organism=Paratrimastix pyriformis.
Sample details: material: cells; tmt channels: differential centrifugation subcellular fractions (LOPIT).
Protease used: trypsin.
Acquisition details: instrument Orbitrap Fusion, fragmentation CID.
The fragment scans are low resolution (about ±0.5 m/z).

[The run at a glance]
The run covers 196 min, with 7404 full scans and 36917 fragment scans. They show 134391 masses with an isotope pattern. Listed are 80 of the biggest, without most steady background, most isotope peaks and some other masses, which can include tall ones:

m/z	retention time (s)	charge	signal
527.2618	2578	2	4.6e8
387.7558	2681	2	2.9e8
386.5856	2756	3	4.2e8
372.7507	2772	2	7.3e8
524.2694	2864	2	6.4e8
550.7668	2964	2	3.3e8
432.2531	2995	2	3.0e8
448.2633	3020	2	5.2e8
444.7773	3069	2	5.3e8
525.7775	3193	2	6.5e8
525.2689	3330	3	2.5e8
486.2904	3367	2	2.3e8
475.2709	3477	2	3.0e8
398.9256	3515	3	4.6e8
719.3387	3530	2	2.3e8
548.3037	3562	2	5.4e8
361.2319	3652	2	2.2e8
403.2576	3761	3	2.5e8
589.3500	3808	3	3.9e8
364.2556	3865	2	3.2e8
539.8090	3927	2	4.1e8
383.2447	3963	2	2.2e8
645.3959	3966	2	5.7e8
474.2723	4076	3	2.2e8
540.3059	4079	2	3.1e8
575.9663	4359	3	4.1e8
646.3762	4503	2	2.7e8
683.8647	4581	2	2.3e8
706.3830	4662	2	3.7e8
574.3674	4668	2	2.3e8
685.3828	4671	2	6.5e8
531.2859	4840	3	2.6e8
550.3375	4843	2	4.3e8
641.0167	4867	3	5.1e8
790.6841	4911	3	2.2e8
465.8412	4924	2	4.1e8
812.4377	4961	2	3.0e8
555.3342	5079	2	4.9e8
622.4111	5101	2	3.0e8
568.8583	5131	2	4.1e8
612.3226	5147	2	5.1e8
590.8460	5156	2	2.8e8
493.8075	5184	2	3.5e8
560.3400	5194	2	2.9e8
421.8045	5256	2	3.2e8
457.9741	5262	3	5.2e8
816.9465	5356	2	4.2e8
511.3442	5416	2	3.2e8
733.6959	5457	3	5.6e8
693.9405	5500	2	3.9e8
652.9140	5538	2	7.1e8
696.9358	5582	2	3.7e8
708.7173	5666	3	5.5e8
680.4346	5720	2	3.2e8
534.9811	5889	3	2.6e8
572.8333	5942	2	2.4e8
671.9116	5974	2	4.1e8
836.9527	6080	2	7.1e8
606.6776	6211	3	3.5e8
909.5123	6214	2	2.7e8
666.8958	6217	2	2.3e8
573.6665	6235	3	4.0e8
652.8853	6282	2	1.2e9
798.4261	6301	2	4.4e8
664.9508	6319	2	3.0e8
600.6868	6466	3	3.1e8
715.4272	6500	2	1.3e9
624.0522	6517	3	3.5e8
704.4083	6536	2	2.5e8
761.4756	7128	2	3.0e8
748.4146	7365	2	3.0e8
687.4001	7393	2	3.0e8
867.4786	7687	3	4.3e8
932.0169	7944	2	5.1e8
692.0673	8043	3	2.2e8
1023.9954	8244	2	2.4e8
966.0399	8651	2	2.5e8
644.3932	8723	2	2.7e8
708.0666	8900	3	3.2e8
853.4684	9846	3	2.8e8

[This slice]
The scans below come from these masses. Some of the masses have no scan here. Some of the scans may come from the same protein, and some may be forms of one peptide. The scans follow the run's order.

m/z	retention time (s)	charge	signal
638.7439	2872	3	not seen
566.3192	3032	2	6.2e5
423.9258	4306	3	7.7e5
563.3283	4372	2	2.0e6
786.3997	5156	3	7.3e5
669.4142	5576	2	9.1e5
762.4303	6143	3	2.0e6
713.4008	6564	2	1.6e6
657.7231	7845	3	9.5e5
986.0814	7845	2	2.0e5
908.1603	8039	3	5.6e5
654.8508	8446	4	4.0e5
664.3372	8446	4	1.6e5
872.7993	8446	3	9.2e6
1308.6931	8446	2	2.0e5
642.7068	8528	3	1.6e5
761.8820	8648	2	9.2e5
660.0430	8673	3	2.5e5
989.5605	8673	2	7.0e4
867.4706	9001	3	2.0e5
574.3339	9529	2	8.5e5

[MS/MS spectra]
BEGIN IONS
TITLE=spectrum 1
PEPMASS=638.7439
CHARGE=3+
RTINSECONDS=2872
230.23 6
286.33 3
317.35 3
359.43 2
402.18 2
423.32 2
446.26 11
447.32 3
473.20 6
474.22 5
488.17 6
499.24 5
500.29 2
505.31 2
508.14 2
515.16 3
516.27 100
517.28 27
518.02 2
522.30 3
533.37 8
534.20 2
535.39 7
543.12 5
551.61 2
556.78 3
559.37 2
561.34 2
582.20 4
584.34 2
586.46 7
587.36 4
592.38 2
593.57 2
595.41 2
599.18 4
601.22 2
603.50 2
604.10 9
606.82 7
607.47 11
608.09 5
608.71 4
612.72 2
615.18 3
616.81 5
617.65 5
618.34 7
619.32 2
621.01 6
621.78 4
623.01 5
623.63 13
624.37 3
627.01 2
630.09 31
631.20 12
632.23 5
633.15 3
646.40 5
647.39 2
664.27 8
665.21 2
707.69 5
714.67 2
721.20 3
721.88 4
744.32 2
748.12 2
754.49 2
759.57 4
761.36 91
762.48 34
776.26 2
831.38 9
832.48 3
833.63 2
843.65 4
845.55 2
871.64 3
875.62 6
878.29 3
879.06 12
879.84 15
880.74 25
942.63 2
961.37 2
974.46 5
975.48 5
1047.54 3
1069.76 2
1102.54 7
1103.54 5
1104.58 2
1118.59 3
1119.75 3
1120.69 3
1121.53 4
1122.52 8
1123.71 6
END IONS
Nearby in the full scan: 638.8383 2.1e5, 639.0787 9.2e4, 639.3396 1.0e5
Peak labels: no ion series assigned
Peptide candidates: none found

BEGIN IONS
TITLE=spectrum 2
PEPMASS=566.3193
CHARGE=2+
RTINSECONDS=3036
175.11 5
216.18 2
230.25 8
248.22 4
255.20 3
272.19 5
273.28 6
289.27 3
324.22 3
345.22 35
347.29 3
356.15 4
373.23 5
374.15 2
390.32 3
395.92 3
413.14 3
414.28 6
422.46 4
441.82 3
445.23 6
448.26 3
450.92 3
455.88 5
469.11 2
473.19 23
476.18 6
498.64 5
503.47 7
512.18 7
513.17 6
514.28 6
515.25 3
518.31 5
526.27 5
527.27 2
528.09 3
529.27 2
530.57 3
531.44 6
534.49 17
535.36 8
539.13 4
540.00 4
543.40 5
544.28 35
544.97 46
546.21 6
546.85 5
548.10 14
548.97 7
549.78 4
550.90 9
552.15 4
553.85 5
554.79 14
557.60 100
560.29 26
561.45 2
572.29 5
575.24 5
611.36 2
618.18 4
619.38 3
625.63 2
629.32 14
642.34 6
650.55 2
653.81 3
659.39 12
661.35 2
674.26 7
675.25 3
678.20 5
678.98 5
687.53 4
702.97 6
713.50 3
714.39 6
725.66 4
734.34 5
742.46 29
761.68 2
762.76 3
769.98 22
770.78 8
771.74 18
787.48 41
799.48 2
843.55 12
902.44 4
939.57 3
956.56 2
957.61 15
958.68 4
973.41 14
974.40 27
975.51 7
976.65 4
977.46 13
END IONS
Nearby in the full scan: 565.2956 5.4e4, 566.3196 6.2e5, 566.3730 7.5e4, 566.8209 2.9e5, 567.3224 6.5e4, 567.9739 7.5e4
Peak labels:
  175.11 y(1) +R
  289.27 y(2) +N
  390.32 y(3) +T
  560.29 y(5) +GL
  659.39 y(6) +V
  787.48 y(7) +Q
  345.22 b(1) +[TMT6plex]-D
  473.19 b(2) +Q
  572.29 b(3) +V
  629.32 b(4) +G
  742.46 b(5) +L
  843.55 b(6) +T
  957.61 b(7) +N
  373.23 y(3)-NH3
  642.34 y(6)-NH3
  611.36 b(4)-H2O
  939.57 b(7)-H2O
  544.28 a(3)
  557.60 precursor-H2O^2
  561.45 y(5) iso1
  958.68 b(7) iso1
Peptide candidates:
* [TMT6plex]-DQVGLTNR | near certain
Protein: MAGE family (PAPYR_8000, A0ABQ8UGZ9)

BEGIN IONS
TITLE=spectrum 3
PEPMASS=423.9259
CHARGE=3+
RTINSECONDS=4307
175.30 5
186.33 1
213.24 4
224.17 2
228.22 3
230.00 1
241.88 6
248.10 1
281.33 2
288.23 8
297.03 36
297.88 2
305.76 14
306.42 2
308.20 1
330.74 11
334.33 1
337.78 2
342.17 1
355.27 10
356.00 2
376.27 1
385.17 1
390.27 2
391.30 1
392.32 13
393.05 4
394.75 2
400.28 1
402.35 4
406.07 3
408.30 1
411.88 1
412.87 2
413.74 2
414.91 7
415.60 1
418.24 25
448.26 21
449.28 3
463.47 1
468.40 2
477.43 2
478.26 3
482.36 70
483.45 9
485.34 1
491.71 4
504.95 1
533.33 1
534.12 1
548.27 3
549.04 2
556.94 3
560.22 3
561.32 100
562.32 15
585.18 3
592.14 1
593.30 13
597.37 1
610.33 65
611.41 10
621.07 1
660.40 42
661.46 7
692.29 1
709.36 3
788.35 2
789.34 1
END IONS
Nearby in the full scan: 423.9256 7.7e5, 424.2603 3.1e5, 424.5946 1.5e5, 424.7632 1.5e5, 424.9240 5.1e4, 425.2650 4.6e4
Peak labels:
  288.23 y(2) +LR
  213.24 y(3)^2 +H
  482.36 y(4) +G
  241.88 y(4)^2
  610.33 y(5) +Q
  305.76 y(5)^2
  709.36 y(6) +V
  355.27 y(6)^2
  448.26 b(2) +[TMT6plex]-AF
  561.32 b(3) +L
  660.40 b(4) +V
  330.74 b(4)^2
  788.35 b(5) +Q
  394.75 b(5)^2
  491.71 b(7)^2 +GH
  548.27 b(8)^2 +L
  593.30 y(5)-NH3
  418.24 precursor-H2O^3
  449.28 b(2) iso1
  483.45 y(4) iso1
  562.32 b(3) iso1
  611.41 y(5) iso1
  661.46 b(4) iso1
  789.34 b(5) iso1
Peptide candidates:
* [TMT6plex]-AFLVQGHLR | near certain
Protein: Neuroblastoma-amplified sequence (PAPYR_3688, A0ABQ8UM75)

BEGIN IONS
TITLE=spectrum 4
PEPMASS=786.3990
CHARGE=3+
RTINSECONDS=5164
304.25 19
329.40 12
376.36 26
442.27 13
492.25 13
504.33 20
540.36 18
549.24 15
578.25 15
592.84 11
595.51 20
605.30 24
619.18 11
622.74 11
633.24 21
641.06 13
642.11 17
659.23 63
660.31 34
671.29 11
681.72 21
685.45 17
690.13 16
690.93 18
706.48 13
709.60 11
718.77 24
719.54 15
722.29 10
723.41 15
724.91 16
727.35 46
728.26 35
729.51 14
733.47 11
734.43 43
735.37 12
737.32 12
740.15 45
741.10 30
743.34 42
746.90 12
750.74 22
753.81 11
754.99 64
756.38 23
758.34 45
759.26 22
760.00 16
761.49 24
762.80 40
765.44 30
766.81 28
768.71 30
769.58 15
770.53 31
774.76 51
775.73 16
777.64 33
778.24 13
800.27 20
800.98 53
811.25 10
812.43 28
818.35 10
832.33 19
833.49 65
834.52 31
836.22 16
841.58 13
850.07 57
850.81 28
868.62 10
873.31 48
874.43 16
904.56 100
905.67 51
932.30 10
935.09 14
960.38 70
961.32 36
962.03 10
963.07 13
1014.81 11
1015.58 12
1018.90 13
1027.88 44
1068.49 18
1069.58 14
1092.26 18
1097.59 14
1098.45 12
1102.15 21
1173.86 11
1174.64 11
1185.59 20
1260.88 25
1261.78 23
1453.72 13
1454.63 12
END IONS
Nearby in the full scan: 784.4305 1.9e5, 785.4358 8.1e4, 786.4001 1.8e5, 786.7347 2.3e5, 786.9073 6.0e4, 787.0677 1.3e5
Peak labels:
  304.25 y(2) +ER
  659.23 y(5) +PEE
  758.34 y(6) +V
  873.31 y(7) +D
  960.38 y(8) +S
  1097.59 y(9) +H
  549.24 y(9)^2
  592.84 y(10)^2 +S
  1453.72 y(13) +PTA
  727.35 y(13)^2
  762.80 y(14)^2 +A
  812.43 y(15)^2 +V
  442.27 b(2) +[TMT6plex]-VL
  605.30 b(3) +Y
  734.43 b(4) +E
  833.49 b(5) +V
  904.56 b(6) +A
  743.34 b(12)^2
  850.07 b(14)^2 +DV
  963.07 b(16)^2 +PE
  1027.88 b(17)^2 +E
  1092.26 b(18)^2 +E
  660.31 y(5) iso1
  735.37 b(4) iso1
  759.26 y(6) iso1
  834.52 b(5) iso1
  874.43 y(7) iso1
  905.67 b(6) iso1
  961.32 y(8) iso1
  1098.45 y(9) iso1
  1454.63 y(13) iso1
Peptide candidates:
* [TMT6plex]-VLYEVAPTASHSDVPEEER | near certain
Protein: Neuroblastoma-amplified sequence (PAPYR_3688, A0ABQ8UM75)

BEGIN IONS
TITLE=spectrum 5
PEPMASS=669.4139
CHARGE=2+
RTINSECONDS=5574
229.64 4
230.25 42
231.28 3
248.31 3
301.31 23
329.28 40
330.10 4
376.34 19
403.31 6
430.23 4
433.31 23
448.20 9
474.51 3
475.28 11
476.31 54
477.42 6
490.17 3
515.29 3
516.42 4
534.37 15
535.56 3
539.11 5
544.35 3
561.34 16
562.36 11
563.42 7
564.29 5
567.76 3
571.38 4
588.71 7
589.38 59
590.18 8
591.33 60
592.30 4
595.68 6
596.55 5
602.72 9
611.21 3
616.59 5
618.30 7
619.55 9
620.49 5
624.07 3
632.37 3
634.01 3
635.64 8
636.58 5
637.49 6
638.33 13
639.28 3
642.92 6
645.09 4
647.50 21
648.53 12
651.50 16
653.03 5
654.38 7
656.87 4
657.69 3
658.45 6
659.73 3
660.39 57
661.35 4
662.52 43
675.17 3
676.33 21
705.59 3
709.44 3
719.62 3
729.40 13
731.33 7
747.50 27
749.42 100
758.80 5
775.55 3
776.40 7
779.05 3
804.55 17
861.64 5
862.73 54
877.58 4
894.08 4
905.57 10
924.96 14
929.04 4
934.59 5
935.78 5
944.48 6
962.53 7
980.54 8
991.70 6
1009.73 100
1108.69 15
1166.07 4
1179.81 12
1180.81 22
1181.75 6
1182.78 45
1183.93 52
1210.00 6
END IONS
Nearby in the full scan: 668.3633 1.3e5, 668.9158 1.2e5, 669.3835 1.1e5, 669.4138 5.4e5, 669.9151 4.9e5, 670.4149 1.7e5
Peak labels:
  376.34 y(1) +K[TMT6plex]
  534.37 y(3) +GT
  676.33 y(5) +AA
  862.73 y(7) +VS
  476.31 b(2) +[TMT6plex]-FV
  662.52 b(4) +VS
  804.55 b(6) +AA
  861.64 b(7) +G
  962.53 b(8) +T
  516.42 y(3)-H2O
  658.45 y(5)-H2O
  448.20 a(2)
  660.39 precursor-H2O^2
  535.56 y(3) iso1
Peptide candidates:
* [TMT6plex]-FVVSAAGTK[TMT6plex] | likely
* [TMT6plex]-VFVSAAGTK[TMT6plex] | long shot
* [TMT6plex]-FVSVAAGTK[TMT6plex] | long shot
These differ by one swap of neighbours.
Protein: MAGE family (PAPYR_8000, A0ABQ8UGZ9), if the peptide is right

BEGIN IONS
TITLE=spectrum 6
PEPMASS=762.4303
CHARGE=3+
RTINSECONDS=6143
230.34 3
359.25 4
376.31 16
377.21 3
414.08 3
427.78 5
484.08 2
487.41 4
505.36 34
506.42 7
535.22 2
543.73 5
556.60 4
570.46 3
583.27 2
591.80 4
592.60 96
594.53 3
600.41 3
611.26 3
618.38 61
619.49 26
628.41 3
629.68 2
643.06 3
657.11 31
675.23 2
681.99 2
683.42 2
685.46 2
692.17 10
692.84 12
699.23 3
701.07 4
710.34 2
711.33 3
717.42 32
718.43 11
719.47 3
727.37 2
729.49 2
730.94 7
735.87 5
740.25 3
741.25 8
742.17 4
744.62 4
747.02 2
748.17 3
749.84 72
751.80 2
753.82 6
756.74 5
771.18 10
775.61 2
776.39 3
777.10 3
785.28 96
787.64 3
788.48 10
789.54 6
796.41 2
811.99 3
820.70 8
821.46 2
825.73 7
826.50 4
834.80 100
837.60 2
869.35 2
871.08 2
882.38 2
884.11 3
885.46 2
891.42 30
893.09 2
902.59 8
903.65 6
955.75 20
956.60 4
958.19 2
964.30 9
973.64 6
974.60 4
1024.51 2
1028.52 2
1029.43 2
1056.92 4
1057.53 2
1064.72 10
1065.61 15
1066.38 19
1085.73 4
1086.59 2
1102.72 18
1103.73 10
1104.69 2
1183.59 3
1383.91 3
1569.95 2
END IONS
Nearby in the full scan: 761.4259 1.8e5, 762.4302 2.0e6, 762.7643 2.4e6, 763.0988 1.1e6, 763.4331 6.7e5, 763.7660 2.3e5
Peak labels:
  376.31 y(1) +K[TMT6plex]
  505.36 y(2) +E
  618.38 y(3) +I
  717.42 y(4) +V
  788.48 y(5) +A
  902.59 y(6) +N
  973.64 y(7) +A
  1102.72 y(8) +E
  964.30 y(15)^2
  628.41 b(3) +[TMT6plex]-ELR
  427.78 b(5)^2 +PE
  1183.59 b(8) +LTD
  592.60 b(8)^2
  657.11 b(9)^2 +E
  1383.91 b(10) +A
  692.84 b(10)^2
  749.84 b(11)^2 +N
  785.28 b(12)^2 +A
  834.80 b(13)^2 +V
  891.42 b(14)^2 +I
  837.60 b(5)-NH3
  741.25 b(11)-NH3^2
  377.21 y(1) iso1
  506.42 y(2) iso1
  619.49 y(3) iso1
  718.43 y(4) iso1
  789.54 y(5) iso1
  974.60 y(7) iso1
  1103.73 y(8) iso1
Peptide candidates:
* [TMT6plex]-ELRPELTDEANAVIEK[TMT6plex] | near certain
Protein: DNA helicase (PAPYR_5678, A0ABQ8ULA4)

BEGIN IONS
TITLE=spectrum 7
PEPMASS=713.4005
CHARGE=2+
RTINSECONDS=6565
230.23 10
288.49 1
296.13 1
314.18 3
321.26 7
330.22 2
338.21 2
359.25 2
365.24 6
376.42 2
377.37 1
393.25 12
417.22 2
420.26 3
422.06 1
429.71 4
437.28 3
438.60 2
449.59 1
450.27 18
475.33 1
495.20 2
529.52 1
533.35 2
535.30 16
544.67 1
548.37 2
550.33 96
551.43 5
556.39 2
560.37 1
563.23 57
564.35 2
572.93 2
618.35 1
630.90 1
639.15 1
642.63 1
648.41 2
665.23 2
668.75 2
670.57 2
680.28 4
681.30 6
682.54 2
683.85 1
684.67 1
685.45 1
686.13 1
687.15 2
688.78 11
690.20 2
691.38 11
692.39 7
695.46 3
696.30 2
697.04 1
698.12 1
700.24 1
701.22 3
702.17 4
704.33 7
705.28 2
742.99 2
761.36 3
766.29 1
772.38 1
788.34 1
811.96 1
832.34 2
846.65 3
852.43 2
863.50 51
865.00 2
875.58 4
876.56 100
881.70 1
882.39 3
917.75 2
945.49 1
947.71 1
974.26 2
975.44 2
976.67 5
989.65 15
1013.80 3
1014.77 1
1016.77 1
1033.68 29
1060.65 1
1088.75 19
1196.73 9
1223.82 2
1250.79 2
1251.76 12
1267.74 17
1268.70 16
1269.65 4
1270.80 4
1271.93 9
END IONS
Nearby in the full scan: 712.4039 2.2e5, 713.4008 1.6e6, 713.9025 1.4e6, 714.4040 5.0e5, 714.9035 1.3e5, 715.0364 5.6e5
Peak labels:
  338.21 y(2) +YR
  437.28 y(3) +V
  550.33 y(4) +I
  863.50 y(7) +PTD
  976.67 y(8) +L
  1033.68 y(9) +G
  393.25 b(1) +[TMT6plex]-Y
  450.27 b(2) +G
  563.23 b(3) +L
  761.36 b(5) +PT
  876.56 b(6) +D
  989.65 b(7) +I
  1088.75 b(8) +V
  1251.76 b(9) +Y
  321.26 y(2)-NH3
  420.26 y(3)-NH3
  846.65 y(7)-NH3
  365.24 a(1)
  535.30 a(3)
  551.43 y(4) iso1
  564.35 b(3) iso1
Peptide candidates:
* [TMT6plex]-YGLPTDIVYR | near certain
Protein: Neuroblastoma-amplified sequence (PAPYR_3688, A0ABQ8UM75)

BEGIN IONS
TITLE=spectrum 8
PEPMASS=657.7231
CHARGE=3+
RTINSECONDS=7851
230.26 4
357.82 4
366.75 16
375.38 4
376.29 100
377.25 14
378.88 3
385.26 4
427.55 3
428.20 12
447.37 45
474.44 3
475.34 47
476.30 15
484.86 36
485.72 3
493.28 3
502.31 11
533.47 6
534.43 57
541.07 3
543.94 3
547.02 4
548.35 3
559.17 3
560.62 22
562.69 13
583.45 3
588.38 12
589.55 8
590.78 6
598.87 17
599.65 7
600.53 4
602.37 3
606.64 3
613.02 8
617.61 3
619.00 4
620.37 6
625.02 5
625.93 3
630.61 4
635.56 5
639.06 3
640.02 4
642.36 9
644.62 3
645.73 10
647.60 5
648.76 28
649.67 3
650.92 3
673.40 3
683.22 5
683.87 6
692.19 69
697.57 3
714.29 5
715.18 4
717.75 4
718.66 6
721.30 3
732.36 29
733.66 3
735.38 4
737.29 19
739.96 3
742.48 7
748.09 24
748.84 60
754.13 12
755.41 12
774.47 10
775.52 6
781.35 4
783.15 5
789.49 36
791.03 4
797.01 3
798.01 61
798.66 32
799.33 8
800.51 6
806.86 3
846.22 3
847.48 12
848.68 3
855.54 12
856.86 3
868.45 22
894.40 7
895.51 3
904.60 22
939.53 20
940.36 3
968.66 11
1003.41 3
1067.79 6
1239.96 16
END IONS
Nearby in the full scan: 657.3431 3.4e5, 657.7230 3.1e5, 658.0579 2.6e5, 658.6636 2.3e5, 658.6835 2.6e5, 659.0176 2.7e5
Peak labels:
  376.29 y(1) +K[TMT6plex]
  447.37 y(2) +A
  548.35 y(3) +T
  635.56 y(4) +S
  732.36 y(5) +P
  366.75 y(5)^2
  847.48 y(6) +D
  904.60 y(7) +G
  502.31 y(8)^2 +V
  742.48 b(5)
  855.54 b(6) +L
  968.66 b(7) +L
  484.86 b(7)^2
  1067.79 b(8) +V
  534.43 b(8)^2
  1239.96 b(10) +GD
  798.66 b(14)^2
  754.13 b(13)-H2O^2
  789.49 b(14)-H2O^2
  377.25 y(1) iso1
Peptide candidates:
* [TMT6plex]-GDINLLLVGDPSTAK[TMT6plex] | near certain
Protein: DNA helicase (PAPYR_5678, A0ABQ8ULA4)

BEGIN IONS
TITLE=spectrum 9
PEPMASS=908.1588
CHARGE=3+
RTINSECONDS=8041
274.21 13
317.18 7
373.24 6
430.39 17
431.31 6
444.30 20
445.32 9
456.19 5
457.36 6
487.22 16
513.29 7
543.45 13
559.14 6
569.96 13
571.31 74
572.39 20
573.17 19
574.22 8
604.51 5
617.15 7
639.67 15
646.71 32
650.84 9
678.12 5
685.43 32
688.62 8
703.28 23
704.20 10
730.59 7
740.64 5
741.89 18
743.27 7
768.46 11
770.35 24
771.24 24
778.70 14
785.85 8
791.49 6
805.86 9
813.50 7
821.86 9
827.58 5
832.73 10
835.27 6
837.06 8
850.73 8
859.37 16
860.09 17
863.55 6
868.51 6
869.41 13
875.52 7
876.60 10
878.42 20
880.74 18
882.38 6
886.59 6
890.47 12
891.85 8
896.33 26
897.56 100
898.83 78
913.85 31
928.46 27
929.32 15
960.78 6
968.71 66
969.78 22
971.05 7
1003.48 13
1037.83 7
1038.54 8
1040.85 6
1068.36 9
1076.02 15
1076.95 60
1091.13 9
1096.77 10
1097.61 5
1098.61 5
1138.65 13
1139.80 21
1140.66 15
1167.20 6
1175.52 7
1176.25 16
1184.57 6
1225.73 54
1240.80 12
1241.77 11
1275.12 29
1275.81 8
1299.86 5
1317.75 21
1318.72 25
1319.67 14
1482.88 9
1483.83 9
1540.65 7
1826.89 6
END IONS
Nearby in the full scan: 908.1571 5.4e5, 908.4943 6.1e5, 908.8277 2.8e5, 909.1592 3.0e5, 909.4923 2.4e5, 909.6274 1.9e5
Peak labels:
  274.21 y(2) +VR
  373.24 y(3) +V
  444.30 y(4) +A
  543.45 y(5) +V
  897.56 y(9)
  968.71 y(10) +A
  1096.77 y(11) +Q
  1240.80 y(13) +GS
  317.18 b(1) +[TMT6plex]-S
  430.39 b(2) +L
  487.22 b(3) +G
  768.46 b(6) +PPS
  928.46 b(7) +C[Carbamidomethyl]
  1138.65 b(9) +PL
  569.96 b(9)^2
  685.43 b(11)^2 +C[Carbamidomethyl]A
  1482.88 b(12) +L
  741.89 b(12)^2
  770.35 b(13)^2 +G
  878.42 b(15)^2 +SQ
  913.85 b(16)^2 +A
  1175.52 b(22)^2
  1275.12 b(24)^2 +VV
  1003.48 b(18)-H2O^2
  431.31 b(2) iso1
  929.32 b(7) iso1
  969.78 y(10) iso1
  1097.61 y(11) iso1
  1241.77 y(13) iso1
  1483.83 b(12) iso1
Peptide candidates:
* [TMT6plex]-SLGPPSC[Carbamidomethyl]PLC[Carbamidomethyl]ALGSQAPTGVVAVVR | near certain
Protein: Neuroblastoma-amplified sequence (PAPYR_3688, A0ABQ8UM75)

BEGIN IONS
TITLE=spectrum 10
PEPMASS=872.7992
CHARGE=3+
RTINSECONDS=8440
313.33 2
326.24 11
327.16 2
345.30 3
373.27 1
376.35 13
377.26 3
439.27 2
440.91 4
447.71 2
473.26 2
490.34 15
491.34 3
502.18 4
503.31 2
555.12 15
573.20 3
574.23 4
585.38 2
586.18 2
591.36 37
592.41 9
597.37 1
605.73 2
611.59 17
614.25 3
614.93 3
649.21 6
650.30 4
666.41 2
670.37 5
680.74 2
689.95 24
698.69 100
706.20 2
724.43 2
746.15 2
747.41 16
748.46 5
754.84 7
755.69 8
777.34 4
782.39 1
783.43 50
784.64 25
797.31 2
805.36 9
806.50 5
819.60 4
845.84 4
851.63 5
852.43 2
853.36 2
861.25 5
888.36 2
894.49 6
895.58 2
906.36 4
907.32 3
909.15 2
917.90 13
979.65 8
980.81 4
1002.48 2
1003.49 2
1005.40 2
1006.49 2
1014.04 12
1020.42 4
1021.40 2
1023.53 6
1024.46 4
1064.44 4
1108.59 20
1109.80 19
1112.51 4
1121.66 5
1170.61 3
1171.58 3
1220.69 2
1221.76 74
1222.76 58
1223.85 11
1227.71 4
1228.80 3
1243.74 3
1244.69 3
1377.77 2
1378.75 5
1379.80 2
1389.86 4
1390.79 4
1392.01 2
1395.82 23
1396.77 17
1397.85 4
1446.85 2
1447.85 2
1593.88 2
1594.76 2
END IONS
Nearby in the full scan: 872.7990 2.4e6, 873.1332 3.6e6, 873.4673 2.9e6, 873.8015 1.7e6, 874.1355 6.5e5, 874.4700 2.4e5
Peak labels:
  376.35 y(1) +K[TMT6plex]
  490.34 y(2) +N
  591.36 y(3) +T
  747.41 y(5) +GV
  894.49 y(6) +M[Oxidation]
  1023.53 y(7) +E
  1170.61 y(8) +F
  1227.71 y(9) +G
  614.25 y(9)^2
  1395.82 y(11) +PA
  698.69 y(11)^2
  754.84 y(12)^2 +I
  819.60 y(13)^2 +E
  917.90 y(15)^2 +PV
  670.37 b(3) +[TMT6plex]-YYN
  783.43 b(4) +I
  979.65 b(6) +PV
  1108.59 b(7) +E
  555.12 b(7)^2
  1221.76 b(8) +I
  611.59 b(8)^2
  1389.86 b(10) +PA
  1446.85 b(11) +G
  1593.88 b(12) +F
  473.26 y(2)-NH3
  377.26 y(1) iso1
  491.34 y(2) iso1
  592.41 y(3) iso1
  748.46 y(5) iso1
  895.58 y(6) iso1
  980.81 b(6) iso1
  1024.46 y(7) iso1
  1171.58 y(8) iso1
  1222.76 b(8) iso1
  1228.80 y(9) iso1
  1390.79 b(10) iso1
  1396.77 y(11) iso1
  1447.85 b(11) iso1
  1594.76 b(12) iso1
Peptide candidates:
* [TMT6plex]-YYNIPVEIPAGFEM[Oxidation]GVTNK[TMT6plex] | near certain
Protein: DNA helicase (PAPYR_5678, A0ABQ8ULA4)

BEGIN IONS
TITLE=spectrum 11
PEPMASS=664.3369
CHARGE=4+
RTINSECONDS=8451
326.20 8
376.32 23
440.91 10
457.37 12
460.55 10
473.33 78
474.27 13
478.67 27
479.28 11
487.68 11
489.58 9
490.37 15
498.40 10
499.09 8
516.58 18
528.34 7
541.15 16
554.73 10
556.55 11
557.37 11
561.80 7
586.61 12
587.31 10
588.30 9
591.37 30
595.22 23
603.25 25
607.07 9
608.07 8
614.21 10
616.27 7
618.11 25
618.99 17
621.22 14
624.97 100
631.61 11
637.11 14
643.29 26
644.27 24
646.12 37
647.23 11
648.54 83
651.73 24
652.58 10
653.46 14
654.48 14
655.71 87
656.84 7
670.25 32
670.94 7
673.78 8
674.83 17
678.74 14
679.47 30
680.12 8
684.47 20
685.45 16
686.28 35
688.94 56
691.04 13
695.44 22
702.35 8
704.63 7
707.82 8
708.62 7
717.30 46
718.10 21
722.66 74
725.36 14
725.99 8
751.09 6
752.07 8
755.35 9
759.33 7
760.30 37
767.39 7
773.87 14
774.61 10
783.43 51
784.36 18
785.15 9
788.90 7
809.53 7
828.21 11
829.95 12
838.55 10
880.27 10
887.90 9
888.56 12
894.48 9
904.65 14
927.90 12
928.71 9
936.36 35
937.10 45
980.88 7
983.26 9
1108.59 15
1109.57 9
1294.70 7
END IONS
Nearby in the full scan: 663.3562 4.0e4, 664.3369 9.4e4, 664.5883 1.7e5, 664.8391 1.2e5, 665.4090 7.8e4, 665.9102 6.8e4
Compared with scan 10, this peptide measures about 37.94 Da heavier. The peaks in common include scan 10's b(3), b(4), b(7), y(1), y(2), y(3) and y(6). Moved by the same mass, divided by the ion's charge: that scan's y(11)^2 to 717.30, y(12)^2 to 773.87, y(13)^2 to 838.55.
Peak labels:
  376.32 y(1) +K[TMT6plex]
  490.37 y(2) +N
  591.37 y(3) +T
  894.48 y(6) +M[Oxidation]GV
  717.30 y(11)^2
  773.87 y(12)^2 +I
  838.55 y(13)^2 +E
  887.90 y(14)^2 +V
  936.36 y(15)^2 +P
  670.25 b(3) +[TMT6plex]-YYN
  783.43 b(4) +I
  1108.59 b(7) +PVE
  695.44 b(10)^2 +IPA
  983.26 b(15)^2
  528.34 a(2)
  784.36 b(4) iso1
  1109.57 b(7) iso1
Peptide candidates:
* [TMT6plex]-YYNIPVEIPAGFEM[Oxidation]GVTNK[TMT6plex] with a calcium ion in place of two protons (+37.947 Da) (unlocalised) | very likely
Protein: DNA helicase (PAPYR_5678, A0ABQ8ULA4)

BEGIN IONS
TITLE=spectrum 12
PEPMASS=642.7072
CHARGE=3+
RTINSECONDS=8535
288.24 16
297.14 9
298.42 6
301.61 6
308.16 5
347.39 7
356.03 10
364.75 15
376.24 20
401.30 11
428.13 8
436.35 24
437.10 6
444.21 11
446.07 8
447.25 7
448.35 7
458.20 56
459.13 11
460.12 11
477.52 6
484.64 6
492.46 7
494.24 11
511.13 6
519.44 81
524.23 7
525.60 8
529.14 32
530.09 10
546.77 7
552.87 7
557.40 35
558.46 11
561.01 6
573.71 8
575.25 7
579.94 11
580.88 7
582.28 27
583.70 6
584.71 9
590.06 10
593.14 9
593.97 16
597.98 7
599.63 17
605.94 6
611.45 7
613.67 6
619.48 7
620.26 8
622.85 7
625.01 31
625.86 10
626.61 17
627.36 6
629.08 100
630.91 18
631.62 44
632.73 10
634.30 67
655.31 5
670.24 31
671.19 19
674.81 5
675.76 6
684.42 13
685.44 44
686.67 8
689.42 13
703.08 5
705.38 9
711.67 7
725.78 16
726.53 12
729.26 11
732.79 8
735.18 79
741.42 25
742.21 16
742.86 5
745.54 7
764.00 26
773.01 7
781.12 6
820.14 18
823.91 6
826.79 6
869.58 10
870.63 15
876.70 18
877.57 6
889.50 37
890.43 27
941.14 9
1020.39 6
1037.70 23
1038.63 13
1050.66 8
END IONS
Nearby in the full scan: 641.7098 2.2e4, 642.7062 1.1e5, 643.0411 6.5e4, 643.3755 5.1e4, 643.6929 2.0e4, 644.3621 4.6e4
Peak labels:
  288.24 y(2) +LR
  401.30 y(3) +L
  458.20 y(4) +G
  557.40 y(5) +V
  670.24 y(6) +L
  741.42 y(7) +A
  869.58 y(8) +Q
  1037.70 y(10) +PA
  519.44 y(10)^2
  599.63 y(11)^2 +C[Carbamidomethyl]
  444.21 b(2) +[TMT6plex]-LT
  729.26 b(5) +PTS
  889.50 b(6) +C[Carbamidomethyl]
  529.14 b(8)^2 +PA
  629.08 b(10)^2 +QA
  685.44 b(11)^2 +L
  735.18 b(12)^2 +V
  820.14 b(14)^2 +GL
  876.70 b(15)^2 +L
  459.13 y(4) iso1
  558.46 y(5) iso1
  890.43 b(6) iso1
  1038.63 y(10) iso1
Peptide candidates:
* [TMT6plex]-LTPTSC[Carbamidomethyl]PAQALVGLLR | near certain
Protein: Vacuolar protein 8 (PAPYR_10030, A0ABQ8UB15)

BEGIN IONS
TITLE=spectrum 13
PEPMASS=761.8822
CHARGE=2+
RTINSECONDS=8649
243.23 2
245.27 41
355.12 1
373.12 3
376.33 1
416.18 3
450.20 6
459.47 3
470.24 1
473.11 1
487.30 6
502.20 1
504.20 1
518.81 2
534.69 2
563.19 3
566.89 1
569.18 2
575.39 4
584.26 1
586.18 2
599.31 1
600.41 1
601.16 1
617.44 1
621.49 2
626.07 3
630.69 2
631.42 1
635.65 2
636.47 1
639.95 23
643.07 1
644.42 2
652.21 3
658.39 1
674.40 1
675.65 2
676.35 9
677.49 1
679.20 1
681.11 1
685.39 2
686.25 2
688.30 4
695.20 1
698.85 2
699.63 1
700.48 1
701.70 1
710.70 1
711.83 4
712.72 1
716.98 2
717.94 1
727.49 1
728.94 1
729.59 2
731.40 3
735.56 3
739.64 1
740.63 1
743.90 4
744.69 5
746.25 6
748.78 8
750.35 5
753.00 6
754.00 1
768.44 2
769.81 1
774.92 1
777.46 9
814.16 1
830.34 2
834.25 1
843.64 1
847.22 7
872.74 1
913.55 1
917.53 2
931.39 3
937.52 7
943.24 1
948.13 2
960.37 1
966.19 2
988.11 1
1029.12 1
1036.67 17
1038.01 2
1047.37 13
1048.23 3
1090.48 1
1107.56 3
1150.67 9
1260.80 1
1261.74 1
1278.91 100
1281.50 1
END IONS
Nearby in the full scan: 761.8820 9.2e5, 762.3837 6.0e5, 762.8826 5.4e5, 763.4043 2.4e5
Peak labels:
  245.27 y(2) +PE
  373.12 y(3) +Q
  487.30 y(4) +N
  586.18 y(5) +V
  746.25 y(6) +C[Carbamidomethyl]
  1107.56 y(9) +FLT
  416.18 b(1) +[TMT6plex]-W
  563.19 b(2) +F
  676.35 b(3) +L
  777.46 b(4) +T
  937.52 b(5) +C[Carbamidomethyl]
  1036.67 b(6) +V
  1150.67 b(7) +N
  1278.91 b(8) +Q
  753.00 precursor-H2O^2
  677.49 b(3) iso1
Peptide candidates:
* [TMT6plex]-WFLTC[Carbamidomethyl]VNQPE | near certain
Protein: DNA helicase (PAPYR_5678, A0ABQ8ULA4)

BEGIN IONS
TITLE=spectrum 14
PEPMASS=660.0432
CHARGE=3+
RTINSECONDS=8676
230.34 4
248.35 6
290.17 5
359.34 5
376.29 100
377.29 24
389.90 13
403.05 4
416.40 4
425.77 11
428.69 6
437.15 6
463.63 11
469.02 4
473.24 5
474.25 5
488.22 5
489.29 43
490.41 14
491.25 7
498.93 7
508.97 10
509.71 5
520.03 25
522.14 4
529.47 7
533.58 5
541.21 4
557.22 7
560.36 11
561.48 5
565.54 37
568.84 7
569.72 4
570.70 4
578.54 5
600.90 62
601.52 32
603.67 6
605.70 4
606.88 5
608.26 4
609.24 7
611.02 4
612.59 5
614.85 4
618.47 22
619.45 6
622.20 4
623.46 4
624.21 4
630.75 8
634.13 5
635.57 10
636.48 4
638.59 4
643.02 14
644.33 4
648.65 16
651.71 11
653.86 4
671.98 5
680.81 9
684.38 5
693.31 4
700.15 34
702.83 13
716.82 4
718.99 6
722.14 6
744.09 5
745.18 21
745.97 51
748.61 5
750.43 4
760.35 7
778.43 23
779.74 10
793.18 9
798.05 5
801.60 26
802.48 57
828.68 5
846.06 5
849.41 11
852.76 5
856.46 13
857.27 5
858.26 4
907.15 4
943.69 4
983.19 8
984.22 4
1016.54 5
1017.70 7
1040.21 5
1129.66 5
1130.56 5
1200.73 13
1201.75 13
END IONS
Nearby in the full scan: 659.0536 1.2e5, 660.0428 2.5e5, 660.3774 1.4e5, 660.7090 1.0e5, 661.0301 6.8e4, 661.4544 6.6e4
Peak labels:
  376.29 y(1) +K[TMT6plex]
  489.29 y(2) +L
  778.43 y(4) +C[Carbamidomethyl]E
  389.90 y(4)^2
  849.41 y(5) +A
  856.46 b(6)
  1016.54 b(7) +C[Carbamidomethyl]
  508.97 b(7)^2
  1129.66 b(8) +L
  565.54 b(8)^2
  1200.73 b(9) +A
  600.90 b(9)^2
  680.81 b(10)^2 +C[Carbamidomethyl]
  793.18 b(12)-H2O^2
  529.47 a(3)
  618.47 y(3) or y(8)^2
  377.29 y(1) iso1
  490.41 y(2) iso1
  857.27 b(6) iso1
Peptide candidates:
* [TMT6plex]-LTLADIC[Carbamidomethyl]LAC[Carbamidomethyl]ELK[TMT6plex] | near certain
Protein: DNA helicase (PAPYR_5678, A0ABQ8ULA4)

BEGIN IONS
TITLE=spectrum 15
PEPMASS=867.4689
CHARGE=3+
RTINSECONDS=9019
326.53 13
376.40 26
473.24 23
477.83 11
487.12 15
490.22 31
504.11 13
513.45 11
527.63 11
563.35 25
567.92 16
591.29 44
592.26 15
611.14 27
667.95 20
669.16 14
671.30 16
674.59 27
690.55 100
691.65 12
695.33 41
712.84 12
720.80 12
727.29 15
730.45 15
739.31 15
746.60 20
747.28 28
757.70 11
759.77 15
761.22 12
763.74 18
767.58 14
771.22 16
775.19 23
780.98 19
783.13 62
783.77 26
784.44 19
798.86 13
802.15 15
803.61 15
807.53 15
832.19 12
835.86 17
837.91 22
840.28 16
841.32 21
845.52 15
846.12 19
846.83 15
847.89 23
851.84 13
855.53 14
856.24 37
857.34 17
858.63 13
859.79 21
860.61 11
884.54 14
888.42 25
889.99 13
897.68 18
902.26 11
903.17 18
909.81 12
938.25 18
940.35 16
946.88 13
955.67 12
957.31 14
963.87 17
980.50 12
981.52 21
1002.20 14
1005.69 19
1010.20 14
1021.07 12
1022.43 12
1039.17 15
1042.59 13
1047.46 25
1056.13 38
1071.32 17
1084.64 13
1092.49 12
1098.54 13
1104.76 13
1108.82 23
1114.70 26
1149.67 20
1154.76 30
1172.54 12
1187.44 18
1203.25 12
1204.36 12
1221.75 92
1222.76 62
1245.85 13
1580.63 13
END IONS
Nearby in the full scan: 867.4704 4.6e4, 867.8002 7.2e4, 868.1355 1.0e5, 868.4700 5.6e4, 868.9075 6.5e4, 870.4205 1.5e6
Against scan 10, this peptide measures about 15.99 Da lighter. Recurring here: scan 10's b(7), b(8), y(1), y(2) and y(3). Moved by the same mass, divided by the ion's charge: scan 10's y(8) to 1154.76, y(15)^2 to 909.81.
Peak labels:
  376.40 y(1) +K[TMT6plex]
  490.22 y(2) +N
  591.29 y(3) +T
  690.55 y(4) +V
  1154.76 y(8)
  909.81 y(15)^2
  1108.82 b(7)
  1221.75 b(8) +I
  695.33 b(10)^2 +PA
  1005.69 b(16)^2
  1056.13 b(17)^2 +T
  592.26 y(3) iso1
  691.65 y(4) iso1
  1222.76 b(8) iso1
Peptide candidates:
* [TMT6plex]-YYNIPVEIPAGFEMGVTNK[TMT6plex] | near certain
Protein: DNA helicase (PAPYR_5678, A0ABQ8ULA4)

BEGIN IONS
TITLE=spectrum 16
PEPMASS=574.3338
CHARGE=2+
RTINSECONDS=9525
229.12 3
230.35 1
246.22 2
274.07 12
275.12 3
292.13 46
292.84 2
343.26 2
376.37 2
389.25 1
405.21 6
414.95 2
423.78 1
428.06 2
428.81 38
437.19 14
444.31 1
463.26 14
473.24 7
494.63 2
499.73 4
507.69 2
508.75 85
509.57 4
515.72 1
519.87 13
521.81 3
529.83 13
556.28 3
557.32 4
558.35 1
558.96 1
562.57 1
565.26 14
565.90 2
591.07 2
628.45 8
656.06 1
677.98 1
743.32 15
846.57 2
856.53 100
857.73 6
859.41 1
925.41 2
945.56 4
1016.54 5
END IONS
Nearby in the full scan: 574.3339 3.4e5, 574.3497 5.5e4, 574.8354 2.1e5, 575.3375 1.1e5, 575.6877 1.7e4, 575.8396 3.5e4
Peak labels:
  292.13 y(2) +C[Carbamidomethyl]L
  405.21 y(3) +I
  557.32 b(3) +[TMT6plex]-LTL
  628.45 b(4) +A
  743.32 b(5) +D
  856.53 b(6) +I
  1016.54 b(7) +C[Carbamidomethyl]
  274.07 y(2)-H2O
  565.26 precursor-H2O^2
  558.35 b(3) iso1
  857.73 b(6) iso1
Peptide candidates:
* [TMT6plex]-LTLADIC[Carbamidomethyl]L | near certain
Protein: DNA helicase (PAPYR_5678, A0ABQ8ULA4)

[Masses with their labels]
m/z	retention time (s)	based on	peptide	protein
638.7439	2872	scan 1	unlabelled	-
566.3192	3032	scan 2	[TMT6plex]-DQVGLTNR	MAGE family (A0ABQ8UGZ9)
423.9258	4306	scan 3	[TMT6plex]-AFLVQGHLR	Neuroblastoma-amplified sequence (A0ABQ8UM75)
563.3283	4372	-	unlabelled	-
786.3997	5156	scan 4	[TMT6plex]-VLYEVAPTASHSDVPEEER	Neuroblastoma-amplified sequence (A0ABQ8UM75)
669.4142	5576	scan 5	[TMT6plex]-FVVSAAGTK[TMT6plex] (uncertain)	MAGE family (A0ABQ8UGZ9), if the peptide is right
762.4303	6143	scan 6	[TMT6plex]-ELRPELTDEANAVIEK[TMT6plex]	DNA helicase (A0ABQ8ULA4)
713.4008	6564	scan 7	[TMT6plex]-YGLPTDIVYR	Neuroblastoma-amplified sequence (A0ABQ8UM75)
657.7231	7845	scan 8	[TMT6plex]-GDINLLLVGDPSTAK[TMT6plex]	DNA helicase (A0ABQ8ULA4)
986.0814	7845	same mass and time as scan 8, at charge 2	[TMT6plex]-GDINLLLVGDPSTAK[TMT6plex]	DNA helicase (A0ABQ8ULA4)
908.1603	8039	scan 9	[TMT6plex]-SLGPPSC[Carbamidomethyl]PLC[Carbamidomethyl]ALGSQAPTGVVAVVR	Neuroblastoma-amplified sequence (A0ABQ8UM75)
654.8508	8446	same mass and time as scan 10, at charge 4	[TMT6plex]-YYNIPVEIPAGFEM[Oxidation]GVTNK[TMT6plex]	DNA helicase (A0ABQ8ULA4)
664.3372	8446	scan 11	[TMT6plex]-YYNIPVEIPAGFEM[Oxidation]GVTNK[TMT6plex] and a calcium ion in place of two protons (+37.947 Da), position not fixed by the fragments	DNA helicase (A0ABQ8ULA4)
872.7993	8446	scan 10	[TMT6plex]-YYNIPVEIPAGFEM[Oxidation]GVTNK[TMT6plex]	DNA helicase (A0ABQ8ULA4)
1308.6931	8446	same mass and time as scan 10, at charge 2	[TMT6plex]-YYNIPVEIPAGFEM[Oxidation]GVTNK[TMT6plex]	DNA helicase (A0ABQ8ULA4)
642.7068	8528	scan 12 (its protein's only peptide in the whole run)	[TMT6plex]-LTPTSC[Carbamidomethyl]PAQALVGLLR	Vacuolar protein 8 (A0ABQ8UB15) (rests on one peptide)
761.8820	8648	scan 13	[TMT6plex]-WFLTC[Carbamidomethyl]VNQPE	DNA helicase (A0ABQ8ULA4)
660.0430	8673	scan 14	[TMT6plex]-LTLADIC[Carbamidomethyl]LAC[Carbamidomethyl]ELK[TMT6plex]	DNA helicase (A0ABQ8ULA4)
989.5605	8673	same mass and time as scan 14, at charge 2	[TMT6plex]-LTLADIC[Carbamidomethyl]LAC[Carbamidomethyl]ELK[TMT6plex]	DNA helicase (A0ABQ8ULA4)
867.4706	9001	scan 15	[TMT6plex]-YYNIPVEIPAGFEMGVTNK[TMT6plex]	DNA helicase (A0ABQ8ULA4)
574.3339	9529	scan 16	[TMT6plex]-LTLADIC[Carbamidomethyl]L	DNA helicase (A0ABQ8ULA4)

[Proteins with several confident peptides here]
- Scans 3, 4, 7 and 9: 4 peptides of Neuroblastoma-amplified sequence (PAPYR_3688, A0ABQ8UM75). These scans cover residues 2-20, 96-104, 307-331 and 955-964 of its 3204 residues.
- Scans 6, 8, 10, 11, 13, 14, 15 and 16: 6 peptides of DNA helicase (PAPYR_5678, A0ABQ8ULA4). These scans cover residues 366-380, 621-636, 922-940, 1058-1070 and 1091-1100 of its 1495 residues.